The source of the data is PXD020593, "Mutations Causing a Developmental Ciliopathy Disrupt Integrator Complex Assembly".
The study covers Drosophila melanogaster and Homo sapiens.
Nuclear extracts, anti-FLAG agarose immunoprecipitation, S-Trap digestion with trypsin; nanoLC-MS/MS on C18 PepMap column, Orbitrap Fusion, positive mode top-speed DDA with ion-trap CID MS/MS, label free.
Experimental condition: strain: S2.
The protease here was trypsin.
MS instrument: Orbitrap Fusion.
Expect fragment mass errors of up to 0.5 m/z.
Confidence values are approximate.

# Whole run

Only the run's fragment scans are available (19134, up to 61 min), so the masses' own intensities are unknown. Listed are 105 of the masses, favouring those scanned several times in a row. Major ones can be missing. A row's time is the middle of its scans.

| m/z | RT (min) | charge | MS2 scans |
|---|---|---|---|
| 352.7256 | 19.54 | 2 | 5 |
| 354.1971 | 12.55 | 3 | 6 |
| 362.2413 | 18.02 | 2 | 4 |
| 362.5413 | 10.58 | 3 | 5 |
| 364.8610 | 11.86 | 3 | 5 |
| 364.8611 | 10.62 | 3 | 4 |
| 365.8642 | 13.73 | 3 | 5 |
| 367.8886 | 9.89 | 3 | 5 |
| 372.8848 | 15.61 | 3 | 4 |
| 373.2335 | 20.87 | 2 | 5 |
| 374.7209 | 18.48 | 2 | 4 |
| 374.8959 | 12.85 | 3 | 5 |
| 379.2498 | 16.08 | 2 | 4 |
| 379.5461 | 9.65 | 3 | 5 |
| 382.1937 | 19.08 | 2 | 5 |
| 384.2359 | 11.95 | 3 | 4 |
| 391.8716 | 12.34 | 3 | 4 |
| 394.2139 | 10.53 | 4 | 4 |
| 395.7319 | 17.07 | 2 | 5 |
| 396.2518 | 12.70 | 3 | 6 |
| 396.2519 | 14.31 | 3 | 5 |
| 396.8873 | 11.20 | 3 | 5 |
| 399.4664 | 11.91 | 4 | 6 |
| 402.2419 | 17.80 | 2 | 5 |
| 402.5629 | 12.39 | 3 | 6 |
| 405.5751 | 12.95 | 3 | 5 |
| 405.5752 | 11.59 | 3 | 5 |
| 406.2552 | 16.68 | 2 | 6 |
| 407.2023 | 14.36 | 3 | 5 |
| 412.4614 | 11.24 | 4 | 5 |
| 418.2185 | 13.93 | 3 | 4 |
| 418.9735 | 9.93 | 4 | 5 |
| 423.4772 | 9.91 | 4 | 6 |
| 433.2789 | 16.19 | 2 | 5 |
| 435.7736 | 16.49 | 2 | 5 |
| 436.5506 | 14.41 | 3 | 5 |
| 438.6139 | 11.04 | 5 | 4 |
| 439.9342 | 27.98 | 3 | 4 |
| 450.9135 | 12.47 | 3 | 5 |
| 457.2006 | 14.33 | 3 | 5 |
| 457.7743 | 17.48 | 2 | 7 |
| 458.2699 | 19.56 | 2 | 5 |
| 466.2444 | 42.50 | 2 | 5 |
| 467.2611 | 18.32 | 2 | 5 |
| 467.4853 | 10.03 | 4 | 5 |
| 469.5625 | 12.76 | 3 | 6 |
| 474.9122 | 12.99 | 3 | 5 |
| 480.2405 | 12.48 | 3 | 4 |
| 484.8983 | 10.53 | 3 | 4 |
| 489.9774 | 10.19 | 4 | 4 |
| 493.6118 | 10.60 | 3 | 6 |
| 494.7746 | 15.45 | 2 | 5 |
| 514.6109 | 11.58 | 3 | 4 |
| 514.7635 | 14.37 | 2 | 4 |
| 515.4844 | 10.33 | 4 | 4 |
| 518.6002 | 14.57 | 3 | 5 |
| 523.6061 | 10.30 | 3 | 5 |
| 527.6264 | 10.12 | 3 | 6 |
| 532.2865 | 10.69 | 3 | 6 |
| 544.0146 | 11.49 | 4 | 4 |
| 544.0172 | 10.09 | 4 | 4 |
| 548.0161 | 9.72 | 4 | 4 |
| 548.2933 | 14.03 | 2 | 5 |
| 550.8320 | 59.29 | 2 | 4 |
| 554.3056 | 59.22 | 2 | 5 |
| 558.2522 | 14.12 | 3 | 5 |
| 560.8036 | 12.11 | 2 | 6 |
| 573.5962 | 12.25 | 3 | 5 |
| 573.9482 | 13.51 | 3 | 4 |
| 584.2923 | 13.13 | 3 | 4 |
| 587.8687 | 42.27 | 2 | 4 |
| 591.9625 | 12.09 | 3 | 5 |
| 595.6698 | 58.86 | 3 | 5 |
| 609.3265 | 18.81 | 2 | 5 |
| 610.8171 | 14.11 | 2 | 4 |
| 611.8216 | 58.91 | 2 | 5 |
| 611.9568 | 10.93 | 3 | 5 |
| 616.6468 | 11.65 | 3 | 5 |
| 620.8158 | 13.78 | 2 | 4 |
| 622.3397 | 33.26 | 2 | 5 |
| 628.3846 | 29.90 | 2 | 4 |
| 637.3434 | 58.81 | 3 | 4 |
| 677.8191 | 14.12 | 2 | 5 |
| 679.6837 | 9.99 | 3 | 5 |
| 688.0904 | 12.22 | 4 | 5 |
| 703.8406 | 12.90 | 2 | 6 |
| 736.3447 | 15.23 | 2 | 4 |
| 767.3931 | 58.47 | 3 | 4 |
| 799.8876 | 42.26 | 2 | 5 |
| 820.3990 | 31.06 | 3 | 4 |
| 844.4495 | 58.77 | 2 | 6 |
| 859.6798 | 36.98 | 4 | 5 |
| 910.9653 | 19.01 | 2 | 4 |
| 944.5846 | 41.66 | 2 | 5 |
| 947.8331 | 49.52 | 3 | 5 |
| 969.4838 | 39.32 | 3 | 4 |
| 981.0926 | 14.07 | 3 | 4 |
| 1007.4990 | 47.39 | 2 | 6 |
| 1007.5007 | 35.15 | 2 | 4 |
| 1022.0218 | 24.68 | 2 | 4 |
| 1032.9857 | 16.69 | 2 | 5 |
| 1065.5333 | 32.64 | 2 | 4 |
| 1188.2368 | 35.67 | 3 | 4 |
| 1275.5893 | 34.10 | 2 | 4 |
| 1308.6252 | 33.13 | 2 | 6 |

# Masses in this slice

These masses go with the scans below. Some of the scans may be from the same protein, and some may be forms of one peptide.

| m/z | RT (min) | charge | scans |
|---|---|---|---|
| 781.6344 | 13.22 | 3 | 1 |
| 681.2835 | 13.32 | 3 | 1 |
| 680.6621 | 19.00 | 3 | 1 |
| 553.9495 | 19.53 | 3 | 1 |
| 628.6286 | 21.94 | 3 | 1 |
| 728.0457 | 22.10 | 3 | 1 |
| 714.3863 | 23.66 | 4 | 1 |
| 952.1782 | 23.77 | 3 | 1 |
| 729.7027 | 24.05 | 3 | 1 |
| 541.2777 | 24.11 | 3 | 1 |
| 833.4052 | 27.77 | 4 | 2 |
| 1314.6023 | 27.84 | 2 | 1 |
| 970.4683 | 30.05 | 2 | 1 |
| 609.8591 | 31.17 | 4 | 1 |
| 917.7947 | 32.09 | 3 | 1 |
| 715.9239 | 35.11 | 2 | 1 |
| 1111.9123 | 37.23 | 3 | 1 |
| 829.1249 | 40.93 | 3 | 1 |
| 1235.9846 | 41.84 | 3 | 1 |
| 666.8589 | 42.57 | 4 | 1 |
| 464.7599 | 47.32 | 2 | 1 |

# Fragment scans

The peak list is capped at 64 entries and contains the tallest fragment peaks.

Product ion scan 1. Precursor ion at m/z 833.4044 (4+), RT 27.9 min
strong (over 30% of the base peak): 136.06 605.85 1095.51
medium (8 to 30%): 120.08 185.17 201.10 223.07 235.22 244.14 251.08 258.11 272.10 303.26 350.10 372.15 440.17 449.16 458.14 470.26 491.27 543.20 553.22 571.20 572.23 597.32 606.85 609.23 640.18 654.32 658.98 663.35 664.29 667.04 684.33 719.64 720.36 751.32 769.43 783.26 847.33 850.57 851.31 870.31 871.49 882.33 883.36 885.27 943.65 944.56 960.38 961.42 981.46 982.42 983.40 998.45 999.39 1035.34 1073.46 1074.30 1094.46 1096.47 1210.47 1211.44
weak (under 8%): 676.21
Ion assignments: y2 +QR at 303.26, y3 +H at 440.17, y4 +L at 553.22, y5 +T at 654.32, y6 +E at 783.26, y7 +S at 870.31, y8 +Q at 998.45, y10 +PD at 1210.47, y10^2 at 605.85, y11^2 +D at 663.35, y13^2 +VL at 769.43, y14^2 +Y at 851.31, b2 +YS at 251.08, b8 at 847.33, b9 +I at 960.38, b10 +I at 1073.46, b12^2 +NE at 658.98, b14^2 +QG at 751.32, y8-17 at 981.46, y9-18 at 1095.51, a2 at 223.07, imm. F at 120.08, imm. Y at 136.06, y7 iso1 at 871.49, b9 iso1 at 961.42, y8 iso1 at 999.39, b10 iso1 at 1074.30, y9-18 iso1 at 1096.47, y10 iso1 at 1211.44
ID: YSFAAVHAIINEQGEYVLDPDQSETLHQR, secure, 99%
Protein: GM01970p (Rrp46, Q95TW1)

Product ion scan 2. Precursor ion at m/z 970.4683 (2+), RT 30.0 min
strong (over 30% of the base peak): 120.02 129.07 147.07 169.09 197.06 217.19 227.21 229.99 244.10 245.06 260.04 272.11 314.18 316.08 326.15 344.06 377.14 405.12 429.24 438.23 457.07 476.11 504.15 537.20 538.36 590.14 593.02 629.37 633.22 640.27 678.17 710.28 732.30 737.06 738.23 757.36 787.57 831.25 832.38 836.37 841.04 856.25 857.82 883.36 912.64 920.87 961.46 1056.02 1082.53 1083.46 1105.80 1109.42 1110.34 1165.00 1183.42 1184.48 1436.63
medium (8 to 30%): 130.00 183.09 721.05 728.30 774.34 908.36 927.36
Ion assignments: y1 +K at 147.07, y2 +I at 260.04, y5 +SNE at 590.14, y7 +VF at 836.37, y10 +GSE at 1109.42, y13 +PMV at 1436.63, y16^2 +PFC(cam) at 920.87, b2 +VP at 197.06, b3 +F at 344.06, b4 +C(cam) at 504.15, b6 +PM at 732.30, b7 +V at 831.25, a2 at 169.09, a3 at 316.08, precursor-18^2 at 961.46, imm. F at 120.02, y10 iso1 at 1110.34
ID: VPFC(cam)PMVGSEVFSNEIK, secure, 99%
Protein: RuvB-like helicase 1 (pont, Q9VH07)

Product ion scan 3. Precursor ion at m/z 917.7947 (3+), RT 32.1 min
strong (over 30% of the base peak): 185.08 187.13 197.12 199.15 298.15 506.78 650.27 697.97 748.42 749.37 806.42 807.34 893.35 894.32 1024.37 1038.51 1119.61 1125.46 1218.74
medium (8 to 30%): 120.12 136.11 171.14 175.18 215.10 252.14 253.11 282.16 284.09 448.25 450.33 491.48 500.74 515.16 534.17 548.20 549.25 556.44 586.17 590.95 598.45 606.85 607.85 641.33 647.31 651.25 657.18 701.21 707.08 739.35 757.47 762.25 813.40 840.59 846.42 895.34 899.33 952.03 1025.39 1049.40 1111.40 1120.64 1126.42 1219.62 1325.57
Ion assignments: y1 +R at 175.18, y3 +C(cam)L at 448.25, y4 +T at 549.25, y5 +T at 650.27, y6 +V at 749.37, y7 +G at 806.42, y8 +S at 893.35, y9 +M at 1024.37, y10 +T at 1125.46, y12 +SL at 1325.57, y17^2 at 952.03, y19^2 +GD at 1038.51, y20^2 +Y at 1119.61, y22^2 +PT at 1218.74, y23^3 +T at 846.42, b2 +LT at 215.10, b14^2 at 757.47, b2-18 at 197.12, b3-18 at 298.15, b14-18^2 at 748.42, a2 at 187.13, imm. Y at 136.11, y5 iso1 at 651.25, y7 iso1 at 807.34, y8 iso1 at 894.32, y9 iso1 at 1025.39, y10 iso1 at 1126.42
ID: LTTPTYGDLN(deam)HLVSLTMSGVTTC(cam)LR, probable, 95%
Protein: Tubulin beta-1 chain (betaTub56D, Q24560)

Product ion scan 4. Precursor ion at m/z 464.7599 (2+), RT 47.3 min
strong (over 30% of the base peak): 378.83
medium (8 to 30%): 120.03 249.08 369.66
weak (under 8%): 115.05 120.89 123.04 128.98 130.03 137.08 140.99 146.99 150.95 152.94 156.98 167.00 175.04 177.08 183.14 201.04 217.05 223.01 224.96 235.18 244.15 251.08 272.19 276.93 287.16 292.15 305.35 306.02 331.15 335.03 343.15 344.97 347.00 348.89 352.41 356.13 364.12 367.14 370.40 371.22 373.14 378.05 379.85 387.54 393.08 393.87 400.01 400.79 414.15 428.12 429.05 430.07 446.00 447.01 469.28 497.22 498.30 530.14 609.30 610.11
Ion assignments: no ion series assigned
ID: none found

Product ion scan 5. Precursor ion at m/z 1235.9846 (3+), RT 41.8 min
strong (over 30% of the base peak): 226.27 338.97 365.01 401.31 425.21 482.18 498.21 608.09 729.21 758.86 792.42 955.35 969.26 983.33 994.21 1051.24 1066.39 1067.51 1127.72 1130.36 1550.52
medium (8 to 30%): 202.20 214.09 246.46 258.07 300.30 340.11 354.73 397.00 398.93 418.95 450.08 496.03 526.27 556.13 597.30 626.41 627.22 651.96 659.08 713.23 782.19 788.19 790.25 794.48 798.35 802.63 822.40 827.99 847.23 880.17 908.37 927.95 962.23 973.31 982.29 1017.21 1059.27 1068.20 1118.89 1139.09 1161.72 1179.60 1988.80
Ion assignments: y3 +LIR at 401.31, y4 +P at 498.21, y5 +V at 597.30, y6^2 +M at 365.01, y9 +AGL at 969.26, y10 +P at 1066.39, y11 +L at 1179.60, y13^2 +YD at 729.21, y18^2 at 994.21, b10 at 983.33, b20 at 1988.80, y11-18 at 1161.72, b5-18 at 496.03
ID: LVDGESGEPVVIGEPQIPTAPYYDLPAGLMVPLIR, probable, 90%
Protein: SR-related CTD associated factor 6 (scaf6, Q8I9J8)

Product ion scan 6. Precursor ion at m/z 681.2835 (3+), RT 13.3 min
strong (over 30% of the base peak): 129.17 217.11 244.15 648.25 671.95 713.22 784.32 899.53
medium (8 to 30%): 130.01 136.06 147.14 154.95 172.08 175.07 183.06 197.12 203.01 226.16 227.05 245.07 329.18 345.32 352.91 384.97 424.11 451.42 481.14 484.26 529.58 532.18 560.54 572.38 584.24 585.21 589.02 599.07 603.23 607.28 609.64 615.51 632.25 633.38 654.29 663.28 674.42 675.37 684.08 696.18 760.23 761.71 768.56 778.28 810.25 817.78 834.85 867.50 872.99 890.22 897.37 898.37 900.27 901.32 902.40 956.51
Ion assignments: y1 +K at 147.14, y2 +P at 244.15, y5 +EM(ox)K at 648.25, y11^2 at 713.22, y13^2 +DQ at 834.85, y14^2 +E at 899.53, b9^2 at 584.24, y1-18 at 129.17, y2-18 at 226.16, b6-17 at 760.23, a2 at 217.11, precursor-18^3 at 675.37
ID: MIEDQC(cam)C(cam)DDNIEM(ox)KPK, secure, 99%
Protein: Proteasome subunit beta type-4 (Prosbeta7, Q9VNA5)

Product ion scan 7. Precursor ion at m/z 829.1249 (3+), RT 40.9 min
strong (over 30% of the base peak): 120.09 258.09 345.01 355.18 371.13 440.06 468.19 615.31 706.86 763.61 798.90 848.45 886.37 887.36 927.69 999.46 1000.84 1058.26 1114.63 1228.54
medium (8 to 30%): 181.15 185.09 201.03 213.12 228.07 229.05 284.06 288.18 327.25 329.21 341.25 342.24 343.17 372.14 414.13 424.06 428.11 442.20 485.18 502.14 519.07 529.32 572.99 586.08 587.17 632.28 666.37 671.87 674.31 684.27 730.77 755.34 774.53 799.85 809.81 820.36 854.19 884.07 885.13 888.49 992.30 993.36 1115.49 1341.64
Ion assignments: y2 +IR at 288.18, y3 +G at 345.01, y5 +AL at 529.32, y6 +H at 666.37, y8 +GY at 886.37, y9 +L at 999.46, y11 +ND at 1228.54, y12 +L at 1341.64, y13^2 +A at 706.86, y14^2 +L at 763.61, y15^2 +A at 798.90, y16^2 +V at 848.45, y17^2 +A at 884.07, y18^2 +S at 927.69, y19^2 +F at 1000.84, y20^2 +N at 1058.26, b3 +SGL at 258.09, b4 +L at 371.13, b5 +N at 485.18, b6 +F at 632.28, b12^2 at 572.99, b5-17 at 468.19, a4 at 343.17, y21^2 or y10 at 1114.63, imm. F at 120.09
ID: SGLLNFSAVALALNDLGYHALGIR, secure, 99%
Protein: Nicotinate phosphoribosyltransferase (Naprt, Q9VQX4)

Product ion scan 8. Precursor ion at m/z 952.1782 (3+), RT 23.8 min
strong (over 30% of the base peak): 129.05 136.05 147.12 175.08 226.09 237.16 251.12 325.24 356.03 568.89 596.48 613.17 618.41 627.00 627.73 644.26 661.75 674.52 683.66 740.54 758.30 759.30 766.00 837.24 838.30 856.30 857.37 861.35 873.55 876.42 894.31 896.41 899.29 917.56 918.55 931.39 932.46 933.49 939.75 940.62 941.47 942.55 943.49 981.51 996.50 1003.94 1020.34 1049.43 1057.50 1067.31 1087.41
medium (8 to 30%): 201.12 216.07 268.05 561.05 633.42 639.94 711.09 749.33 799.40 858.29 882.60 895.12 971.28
Ion assignments: y1 +K at 147.12, y6 at 644.26, y7 +N at 758.30, y8 +V at 857.37, y9 +Y at 1020.34, b2 +IH at 251.12, b7 at 838.30, b13^2 at 740.54, b15^2 +QN at 861.35, y1-18 at 129.05, y2-17 or y4-18^2 at 201.12, imm. Y at 136.05, y7 iso1 at 759.30, y8 iso1 at 858.29
ID: IHNKPTFSQTVLLQNLYVNPQNSAK, probable, 90%
Protein: Splicing factor U2af 38 kDa subunit (U2af38, Q94535)

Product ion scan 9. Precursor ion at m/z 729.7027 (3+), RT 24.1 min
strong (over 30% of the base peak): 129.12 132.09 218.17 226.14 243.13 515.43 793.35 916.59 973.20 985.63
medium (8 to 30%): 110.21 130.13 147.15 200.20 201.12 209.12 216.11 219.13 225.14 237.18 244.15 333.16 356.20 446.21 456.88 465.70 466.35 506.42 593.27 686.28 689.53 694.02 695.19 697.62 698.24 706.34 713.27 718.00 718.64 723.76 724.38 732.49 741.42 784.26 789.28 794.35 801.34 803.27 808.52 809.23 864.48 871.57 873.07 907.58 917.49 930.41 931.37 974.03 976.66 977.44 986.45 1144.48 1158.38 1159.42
Ion assignments: y1 +K at 147.15, y2 +A at 218.17, y3 +D at 333.16, y4 +L at 446.21, y5 +F at 593.27, y6 +L at 706.34, y7 +S at 793.35, y8 +H at 930.41, y9^2 +V at 515.43, y10 +D at 1144.48, y12^2 +IE at 694.02, y15^2 +KDD at 873.07, y16^2 +S at 916.59, y17^2 +I at 973.20, b2 +NQ at 243.13, b3 +I at 356.20, b6 +SKD at 686.28, b7 +D at 801.34, b13^2 at 741.42, b15^2 +LF at 871.57, b17^2 +LD at 985.63, y1-18 at 129.12, y9-18^2 at 506.42, b2-18 at 225.14, b2-17 at 226.14, b13-18^2 at 732.49, b17-18^2 at 976.66, y8^2 or b12^3 at 465.70, precursor-18^3 at 723.76, y7 iso1 at 794.35, y8 iso1 at 931.37
ID: NQISKDDIEDVHSLFLDAK, secure, 99%
Protein: RuvB-like helicase 1 (pont, Q9VH07)

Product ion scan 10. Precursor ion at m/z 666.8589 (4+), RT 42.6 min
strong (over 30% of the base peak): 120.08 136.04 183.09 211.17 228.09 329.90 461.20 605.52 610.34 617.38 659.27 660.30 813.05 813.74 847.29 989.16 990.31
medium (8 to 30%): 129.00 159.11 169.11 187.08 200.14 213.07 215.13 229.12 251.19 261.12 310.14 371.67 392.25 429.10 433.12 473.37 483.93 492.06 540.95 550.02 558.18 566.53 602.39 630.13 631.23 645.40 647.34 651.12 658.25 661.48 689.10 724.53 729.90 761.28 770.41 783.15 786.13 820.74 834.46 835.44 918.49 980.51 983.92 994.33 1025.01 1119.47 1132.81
Ion assignments: y2 +NK at 261.12, y4 +AE at 461.20, y6 +SG at 605.52, y8 +IE at 847.29, y9 +F at 994.33, y10^2 +H at 566.53, y14^2 at 786.13, y15^2 +P at 834.46, y18^2 +PPD at 989.16, y22^3 at 813.05, b2 +LN at 228.09, y1-18 at 129.00, a2 at 200.14, imm. F at 120.08
ID: LNPLLHPPDPIVINHFIESGAENK, probable, 90%
Protein: Brahma-associated protein of 60 kDa (Bap60, Q9VYG2)

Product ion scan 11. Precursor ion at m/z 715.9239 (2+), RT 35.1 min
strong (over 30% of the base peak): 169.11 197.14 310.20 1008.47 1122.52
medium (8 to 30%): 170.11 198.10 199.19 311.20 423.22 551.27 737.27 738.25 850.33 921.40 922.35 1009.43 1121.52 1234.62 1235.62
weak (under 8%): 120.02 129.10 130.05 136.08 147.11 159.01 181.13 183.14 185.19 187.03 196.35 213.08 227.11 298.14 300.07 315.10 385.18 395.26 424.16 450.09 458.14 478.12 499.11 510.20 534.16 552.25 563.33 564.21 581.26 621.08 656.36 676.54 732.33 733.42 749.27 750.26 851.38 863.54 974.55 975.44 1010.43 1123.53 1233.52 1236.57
Ion assignments: y1 +K at 147.11, y4 +QYI at 551.27, y5 +W at 737.27, y6 +L at 850.33, y7 +A at 921.40, y8 +S at 1008.47, y9 +I at 1121.52, y10 +I at 1234.62, b2 +PV at 197.14, b3 +I at 310.20, b5 +IS at 510.20, b6 +A at 581.26, y1-18 at 129.10, y4-17 at 534.16, b6-18 at 563.33, a2 at 169.11, a4 at 395.26, y3 or b4 at 423.22, imm. Y at 136.08, imm. W at 159.01, y4 iso1 at 552.25, y7 iso1 at 922.35, y8 iso1 at 1009.43
ID: PVIISALWQYIK, secure, 99%
Protein: Brahma-associated protein of 60 kDa (Bap60, Q9VYG2)

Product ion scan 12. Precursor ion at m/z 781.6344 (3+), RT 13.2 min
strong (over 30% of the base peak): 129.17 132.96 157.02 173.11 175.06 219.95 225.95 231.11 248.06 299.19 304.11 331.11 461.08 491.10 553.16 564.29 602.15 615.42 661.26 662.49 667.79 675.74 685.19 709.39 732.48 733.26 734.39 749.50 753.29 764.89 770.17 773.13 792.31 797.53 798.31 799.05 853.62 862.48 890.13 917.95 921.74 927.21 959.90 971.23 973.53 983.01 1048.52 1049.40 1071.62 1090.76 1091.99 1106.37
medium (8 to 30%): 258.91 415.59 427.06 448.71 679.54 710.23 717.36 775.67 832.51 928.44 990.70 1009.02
Ion assignments: y1 +R at 175.06, y2 +E at 304.11, y5 +EVE at 661.26, y6 +M at 792.31, y9 +GEK at 1106.37, y11^2 +ED at 675.74, y12^2 +D at 733.26, y13^2 +E at 798.31, y14^2 +E at 862.48, y15^2 +E at 927.21, y16^2 +Q at 990.70, y17^2 +D at 1048.52, y18^2 +S at 1091.99, b2 +C(cam)S at 248.06, b4 +DQ at 491.10, y1-18 at 157.02, a1 at 132.96, a2 at 219.95, precursor-18^3 at 775.67
ID: C(cam)SDQEEEDEDGEKMEVEER, secure, 99%
Protein: FI03247p (CG13151-RA, C5WLU7)

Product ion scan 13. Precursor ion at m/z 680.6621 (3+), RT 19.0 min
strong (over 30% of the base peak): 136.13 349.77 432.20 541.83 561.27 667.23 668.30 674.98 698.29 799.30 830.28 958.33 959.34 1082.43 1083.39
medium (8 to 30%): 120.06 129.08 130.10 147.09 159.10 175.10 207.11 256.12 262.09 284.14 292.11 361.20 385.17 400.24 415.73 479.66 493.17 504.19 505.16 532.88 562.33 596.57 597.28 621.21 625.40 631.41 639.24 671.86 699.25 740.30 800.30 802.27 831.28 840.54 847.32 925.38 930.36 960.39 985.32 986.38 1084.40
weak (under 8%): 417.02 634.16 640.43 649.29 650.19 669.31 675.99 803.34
Ion assignments: y1 +R at 175.10, y2 +S at 262.09, y3 +V at 361.20, y4 +A at 432.20, y5 +E at 561.27, y6 +H at 698.29, y6^2 at 349.77, y7 +T at 799.30, y7^2 at 400.24, y8 +W at 985.32, y8^2 at 493.17, y9 +P at 1082.43, y9^2 at 541.83, b4 at 504.19, b5 +Y at 667.23, b6 +Y at 830.28, b6^2 at 415.73, b7 +Q at 958.33, b7^2 at 479.66, b9^2 +PW at 621.21, b10^2 +T at 671.86, b11^2 +H at 740.30, b13^2 +EA at 840.54, y9-18^2 at 532.88, b5-18 at 649.29, a1 at 129.08, a5 at 639.24, a6 at 802.27, a7 at 930.36, imm. F at 120.06, imm. Y at 136.13, imm. W at 159.10, b4 iso1 at 505.16, y5 iso1 at 562.33, b5 iso1 at 668.30, y6 iso1 at 699.25, y7 iso1 at 800.30, b6 iso1 at 831.28, b7 iso1 at 959.34, y8 iso1 at 986.38, y9 iso1 at 1083.39
ID: RAEFYYQPWTHEAVSR, secure, 99%
Protein: Brahma-associated protein of 60 kDa (Bap60, Q9VYG2)

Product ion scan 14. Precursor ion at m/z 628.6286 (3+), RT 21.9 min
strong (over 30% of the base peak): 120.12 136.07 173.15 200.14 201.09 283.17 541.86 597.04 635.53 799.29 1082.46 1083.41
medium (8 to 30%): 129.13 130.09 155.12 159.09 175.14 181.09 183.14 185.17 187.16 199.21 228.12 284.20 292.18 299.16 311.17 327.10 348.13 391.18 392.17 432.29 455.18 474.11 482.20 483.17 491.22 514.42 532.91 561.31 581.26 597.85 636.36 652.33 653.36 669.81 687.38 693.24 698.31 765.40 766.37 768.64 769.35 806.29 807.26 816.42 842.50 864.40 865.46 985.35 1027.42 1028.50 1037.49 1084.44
Compared with scan 13, this peptide measures about 156.10 Da lighter. Recurring here: that scan's y1, y4, y5, y6, y7, y8, y9 and y9^2. Shifted by that mass: that scan's b4 to 348.13 (b3 here).
Ion assignments: y1 +R at 175.14, y3^2 +VS at 181.09, y4 +A at 432.29, y5 +E at 561.31, y6 +H at 698.31, y7 +T at 799.29, y8 +W at 985.35, y9 +P at 1082.46, y9^2 at 541.86, y11^2 +YQ at 687.38, y12^2 +Y at 769.35, y13^2 +F at 842.50, b2 +AE at 201.09, b3 +F at 348.13, a2 at 173.15, imm. F at 120.12, imm. Y at 136.07, imm. W at 159.09, y9 iso1 at 1083.41
ID: AEFYYQPWTHEAVSR, secure, 99%
Protein: Brahma-associated protein of 60 kDa (Bap60, Q9VYG2)

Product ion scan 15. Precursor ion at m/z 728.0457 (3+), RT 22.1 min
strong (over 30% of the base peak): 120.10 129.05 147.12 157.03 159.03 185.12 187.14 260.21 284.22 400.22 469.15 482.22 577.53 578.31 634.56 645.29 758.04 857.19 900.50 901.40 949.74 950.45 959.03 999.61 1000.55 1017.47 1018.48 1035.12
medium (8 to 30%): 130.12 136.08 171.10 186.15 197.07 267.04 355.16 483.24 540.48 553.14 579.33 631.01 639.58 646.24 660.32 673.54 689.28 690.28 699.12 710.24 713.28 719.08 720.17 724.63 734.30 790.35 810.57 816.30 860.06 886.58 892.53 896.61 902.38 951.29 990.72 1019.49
Ion assignments: y4 at 482.22, y5 +Y at 645.29, y14^2 at 857.19, y15^2 +S at 900.50, y16^2 +V at 950.45, y17^2 +V at 999.61, y18^2 +A at 1035.12, b2 +LA at 185.12, b3 +V at 284.22, b12^2 at 639.58, b13^2 +F at 713.28, a7 at 689.28, a2 or y1-18 at 157.03, a4 or b10^3 at 355.16, imm. F at 120.10, imm. Y at 136.08, y4 iso1 at 483.24, y5 iso1 at 646.24
ID: LAVVSC(cam)SHHATNFLYPLPR, secure, 99%
Protein: General transcription factor IIH subunit 3 (Tfb4, Q8SZ89)

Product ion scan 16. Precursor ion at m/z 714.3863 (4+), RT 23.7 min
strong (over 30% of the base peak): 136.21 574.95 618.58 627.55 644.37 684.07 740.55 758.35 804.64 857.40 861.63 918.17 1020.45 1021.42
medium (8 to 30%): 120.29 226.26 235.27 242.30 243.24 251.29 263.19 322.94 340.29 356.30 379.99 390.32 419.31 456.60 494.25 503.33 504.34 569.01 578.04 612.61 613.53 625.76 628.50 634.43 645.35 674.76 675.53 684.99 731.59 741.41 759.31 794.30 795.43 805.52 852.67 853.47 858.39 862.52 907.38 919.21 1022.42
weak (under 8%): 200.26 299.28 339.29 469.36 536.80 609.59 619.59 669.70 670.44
The same neutral mass as scan 8, in a different charge state and at about the same time. Shared peaks include scan 8's b2, b13^2, b15^2, y6, y7, y8 and y9.
Ion assignments: y4 at 419.31, y6 +PQ at 644.37, y6^2 at 322.94, y7 +N at 758.35, y8 +V at 857.40, y9 +Y at 1020.45, b2 +IH at 251.29, b10^2 at 578.04, b11^2 +V at 627.55, b12^2 +L at 684.07, b13^2 +L at 740.55, b13^3 at 494.25, b14^2 +Q at 804.64, b14^3 at 536.80, b15^2 +N at 861.63, b15^3 at 574.95, b16^2 +L at 918.17, b16^3 at 612.61, y2-18 at 200.26, b8-18 at 907.38, b13-18^2 at 731.59, b15-18^2 at 852.67, imm. F at 120.29, imm. Y at 136.21, y6 iso1 at 645.35, y7 iso1 at 759.31, y8 iso1 at 858.39, y9 iso1 at 1021.42
ID: IHNKPTFSQTVLLQNLYVNPQNSAK, secure, 99%
Protein: Splicing factor U2af 38 kDa subunit (U2af38, Q94535)

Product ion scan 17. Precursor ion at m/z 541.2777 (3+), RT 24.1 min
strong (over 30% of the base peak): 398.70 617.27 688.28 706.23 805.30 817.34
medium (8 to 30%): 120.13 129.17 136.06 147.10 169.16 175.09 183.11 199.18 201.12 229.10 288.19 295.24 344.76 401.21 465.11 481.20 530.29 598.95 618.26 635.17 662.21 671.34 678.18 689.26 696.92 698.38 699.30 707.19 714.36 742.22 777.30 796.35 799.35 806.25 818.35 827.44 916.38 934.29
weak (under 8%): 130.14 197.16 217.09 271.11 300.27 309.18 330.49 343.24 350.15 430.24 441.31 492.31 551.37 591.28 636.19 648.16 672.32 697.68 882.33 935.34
Ion assignments: y1 +R at 175.09, y2 +I at 288.19, y3 +L at 401.21, y3^2 at 201.12, y4 +E at 530.29, y5 +S at 617.27, y6 +A at 688.28, y7 +E at 817.34, b5 at 635.17, b6 +A at 706.23, b7 +V at 805.30, b8 +E at 934.29, y2-17 at 271.11, y6-17 at 671.34, y7-18 at 799.35, y6^2 or b6-18^2 at 344.76, y8 or b8-18 at 916.38, imm. F at 120.13, b5 iso1 at 636.19, y6-17 iso1 at 672.32, b6 iso1 at 707.19, b7 iso1 at 806.25, y7 iso1 at 818.35, b8 iso1 at 935.34
ID: DRDFTAVEASELIR, secure, 99%
Protein: Proteasome subunit beta type-4 (Prosbeta7, Q9VNA5)

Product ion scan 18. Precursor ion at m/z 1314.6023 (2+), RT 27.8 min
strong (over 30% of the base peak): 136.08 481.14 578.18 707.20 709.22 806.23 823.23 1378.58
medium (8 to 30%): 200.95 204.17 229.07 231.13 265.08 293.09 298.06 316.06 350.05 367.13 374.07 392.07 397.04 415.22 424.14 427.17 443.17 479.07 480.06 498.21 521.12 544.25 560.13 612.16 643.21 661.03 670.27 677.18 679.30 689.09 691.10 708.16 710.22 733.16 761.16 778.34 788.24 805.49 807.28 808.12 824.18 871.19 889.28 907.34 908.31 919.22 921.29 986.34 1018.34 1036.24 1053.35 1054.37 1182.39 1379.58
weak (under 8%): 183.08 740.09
Ion assignments: y2 +GK at 204.17, y3 +Y at 367.13, y4 +G at 424.14, y5 +G at 481.14, y6 +M at 612.16, y7 +P at 709.22, y8 +N at 823.23, y10 +TE at 1053.35, y11 +E at 1182.39, y13 +PV at 1378.58, y14^2 +T at 740.09, b2 +EV at 229.07, b3 +Y at 392.07, b4 +E at 521.12, b5 +G at 578.18, b6 +E at 707.20, b7 +V at 806.23, b8 +T at 907.34, b9 +E at 1036.24, y3-17 at 350.05, b3-18 at 374.07, b5-18 at 560.13, b6-18 at 689.09, b7-18 at 788.24, b8-18 at 889.28, b9-18 at 1018.34, a2 at 200.95, a7 at 778.34, imm. Y at 136.08, b6 iso1 at 708.16, y7 iso1 at 710.22, b7 iso1 at 807.28, y8 iso1 at 824.18, b8 iso1 at 908.31, y10 iso1 at 1054.37, y13 iso1 at 1379.58
ID: EVYEGEVTELTPVETENPMGGYGK, secure, 99%
Protein: RuvB-like helicase 1 (pont, Q9VH07)

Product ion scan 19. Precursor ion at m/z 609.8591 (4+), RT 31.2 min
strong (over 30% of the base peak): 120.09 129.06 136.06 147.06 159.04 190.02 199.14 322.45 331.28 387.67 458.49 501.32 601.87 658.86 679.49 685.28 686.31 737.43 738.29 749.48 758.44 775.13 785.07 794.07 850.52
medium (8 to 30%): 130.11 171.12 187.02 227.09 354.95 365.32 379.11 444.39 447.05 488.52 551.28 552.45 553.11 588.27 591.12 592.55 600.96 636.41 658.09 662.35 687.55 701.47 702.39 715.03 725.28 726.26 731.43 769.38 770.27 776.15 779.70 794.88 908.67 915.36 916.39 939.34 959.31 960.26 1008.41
Against scan 11, the neutral mass is about 1005.57 Da heavier. Shared peaks include that scan's y1, y4 and y5.
Ion assignments: y1 +K at 147.06, y4 +QYI at 551.28, y5 +W at 737.43, y15^2 at 908.67, y16^2 +T at 959.31, y20^3 at 775.13, b2 +LL at 227.09, b7 at 749.48, b11^2 at 601.87, b13^2 +II at 715.03, b14^2 +S at 758.44, y1-18 at 129.06, b4-18 at 365.32, b7-18 at 731.43, a2 at 199.14, y13^2 or b15^2 at 794.07, y6 or b8 at 850.52, imm. Y at 136.06, imm. W at 159.04, y5 iso1 at 738.29
ID: LLGVHTQTRPVIISALWQYIK, secure, 99%
Protein: Brahma-associated protein of 60 kDa (Bap60, Q9VYG2)

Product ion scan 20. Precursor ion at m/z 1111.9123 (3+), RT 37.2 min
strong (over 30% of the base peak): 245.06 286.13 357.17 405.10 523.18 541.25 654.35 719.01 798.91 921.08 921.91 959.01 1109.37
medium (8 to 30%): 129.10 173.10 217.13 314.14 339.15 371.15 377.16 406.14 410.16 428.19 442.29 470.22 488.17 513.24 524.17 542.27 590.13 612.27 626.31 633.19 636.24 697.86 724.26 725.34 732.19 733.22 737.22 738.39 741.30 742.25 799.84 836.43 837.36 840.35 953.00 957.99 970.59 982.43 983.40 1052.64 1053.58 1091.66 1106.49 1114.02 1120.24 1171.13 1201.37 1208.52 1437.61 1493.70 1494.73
Compared with scan 2, the neutral mass is about 1393.79 Da heavier. Recurring here: that scan's y5, y10 and y16^2.
Ion assignments: y5 at 590.13, y6 +F at 737.22, y10 at 1109.37, y11 +V at 1208.52, y13^2 +PM at 719.01, y14^2 +C(cam) at 798.91, y16^2 +PF at 921.08, y17^2 +V at 970.59, y19^2 +NK at 1091.66, y20^2 +G at 1120.24, b2 +TA at 173.10, b3 +I at 286.13, b4 +A at 357.17, b5 +L at 470.22, b6 +A at 541.25, b7 +I at 654.35, b8 +A at 725.34, b10 +QE at 982.43, b14^2 at 697.86, b15 +V at 1493.70, y1-18 at 129.10, y3-18 at 371.15, b4-18 at 339.15, b6-18 at 523.18, b7-18 at 636.24, b15-18^2 at 738.39, a6 at 513.24, a7 at 626.31, y7 or b9-17 at 836.43, b6-18 iso1 at 524.17, b6 iso1 at 542.27, b10 iso1 at 983.40
ID: TAIALAIAQELGNKVPFC(cam)PMVGSEVFSNEIK, secure, 99%
Protein: RuvB-like helicase 1 (pont, Q9VH07)

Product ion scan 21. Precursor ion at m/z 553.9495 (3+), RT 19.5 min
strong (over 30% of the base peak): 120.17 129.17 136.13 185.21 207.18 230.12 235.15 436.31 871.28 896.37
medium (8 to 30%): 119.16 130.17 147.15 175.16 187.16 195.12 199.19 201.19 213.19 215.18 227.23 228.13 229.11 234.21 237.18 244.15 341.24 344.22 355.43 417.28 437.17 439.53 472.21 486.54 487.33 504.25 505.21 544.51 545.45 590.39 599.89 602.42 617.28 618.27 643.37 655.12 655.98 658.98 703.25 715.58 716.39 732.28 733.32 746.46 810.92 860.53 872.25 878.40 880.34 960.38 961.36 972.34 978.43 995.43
Ion assignments: y1 +K at 147.15, y5 at 703.25, y7 +PA at 871.28, y7^2 at 436.31, y8 +T at 972.34, y10^2 +LL at 599.89, b2 +YA at 235.15, y1-18 at 129.17, a2 at 207.18, imm. Y at 136.13, y7 iso1 at 872.25
ID: YAVQLLTPAHQMC(cam)K, probable, 90%
Protein: RuvB-like helicase 1 (pont, Q9VH07)

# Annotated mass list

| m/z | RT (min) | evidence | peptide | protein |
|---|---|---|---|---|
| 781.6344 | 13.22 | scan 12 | C(cam)SDQEEEDEDGEKMEVEER | FI03247p (C5WLU7) |
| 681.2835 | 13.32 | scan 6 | MIEDQC(cam)C(cam)DDNIEM(ox)KPK | Prosbeta7 |
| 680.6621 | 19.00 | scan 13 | RAEFYYQPWTHEAVSR | Bap60 |
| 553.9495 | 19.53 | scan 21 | YAVQLLTPAHQMC(cam)K | pont |
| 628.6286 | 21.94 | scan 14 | AEFYYQPWTHEAVSR | Bap60 |
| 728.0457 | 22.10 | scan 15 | LAVVSC(cam)SHHATNFLYPLPR | Tfb4 |
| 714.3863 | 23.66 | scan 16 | IHNKPTFSQTVLLQNLYVNPQNSAK | U2af38 |
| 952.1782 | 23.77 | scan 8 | IHNKPTFSQTVLLQNLYVNPQNSAK | U2af38 |
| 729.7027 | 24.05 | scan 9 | NQISKDDIEDVHSLFLDAK | pont |
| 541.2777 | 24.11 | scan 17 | DRDFTAVEASELIR | Prosbeta7 |
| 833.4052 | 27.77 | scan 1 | YSFAAVHAIINEQGEYVLDPDQSETLHQR | Rrp46 |
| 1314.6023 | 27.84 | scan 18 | EVYEGEVTELTPVETENPMGGYGK | pont |
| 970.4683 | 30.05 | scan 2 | VPFC(cam)PMVGSEVFSNEIK | pont |
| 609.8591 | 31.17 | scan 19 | LLGVHTQTRPVIISALWQYIK | Bap60 |
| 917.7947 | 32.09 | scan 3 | LTTPTYGDLN(deam)HLVSLTMSGVTTC(cam)LR | betaTub56D |
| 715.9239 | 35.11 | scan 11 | PVIISALWQYIK | Bap60 |
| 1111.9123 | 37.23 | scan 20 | TAIALAIAQELGNKVPFC(cam)PMVGSEVFSNEIK | pont |
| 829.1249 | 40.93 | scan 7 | SGLLNFSAVALALNDLGYHALGIR | Naprt |
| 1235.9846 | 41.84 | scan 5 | LVDGESGEPVVIGEPQIPTAPYYDLPAGLMVPLIR | scaf6 |
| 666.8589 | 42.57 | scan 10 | LNPLLHPPDPIVINHFIESGAENK | Bap60 |
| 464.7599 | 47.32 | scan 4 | unassigned | - |

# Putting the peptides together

- Scans 2, 9, 18, 20 and 21: 5 peptides of RuvB-like helicase 1 (pont, Q9VH07). These scans cover residues 77-107, 129-152, 405-418 and 423-441 of its 456 residues.
- Scans 6 and 17: 2 peptides of Proteasome subunit beta type-4 (Prosbeta7, Q9VNA5). These scans cover residues 120-135 and 207-220 of its 268 residues.
- Scans 10, 11, 13, 14 and 19: 5 peptides of Brahma-associated protein of 60 kDa (Bap60, Q9VYG2). These scans cover residues 305-325, 362-385 and 478-493 of its 515 residues.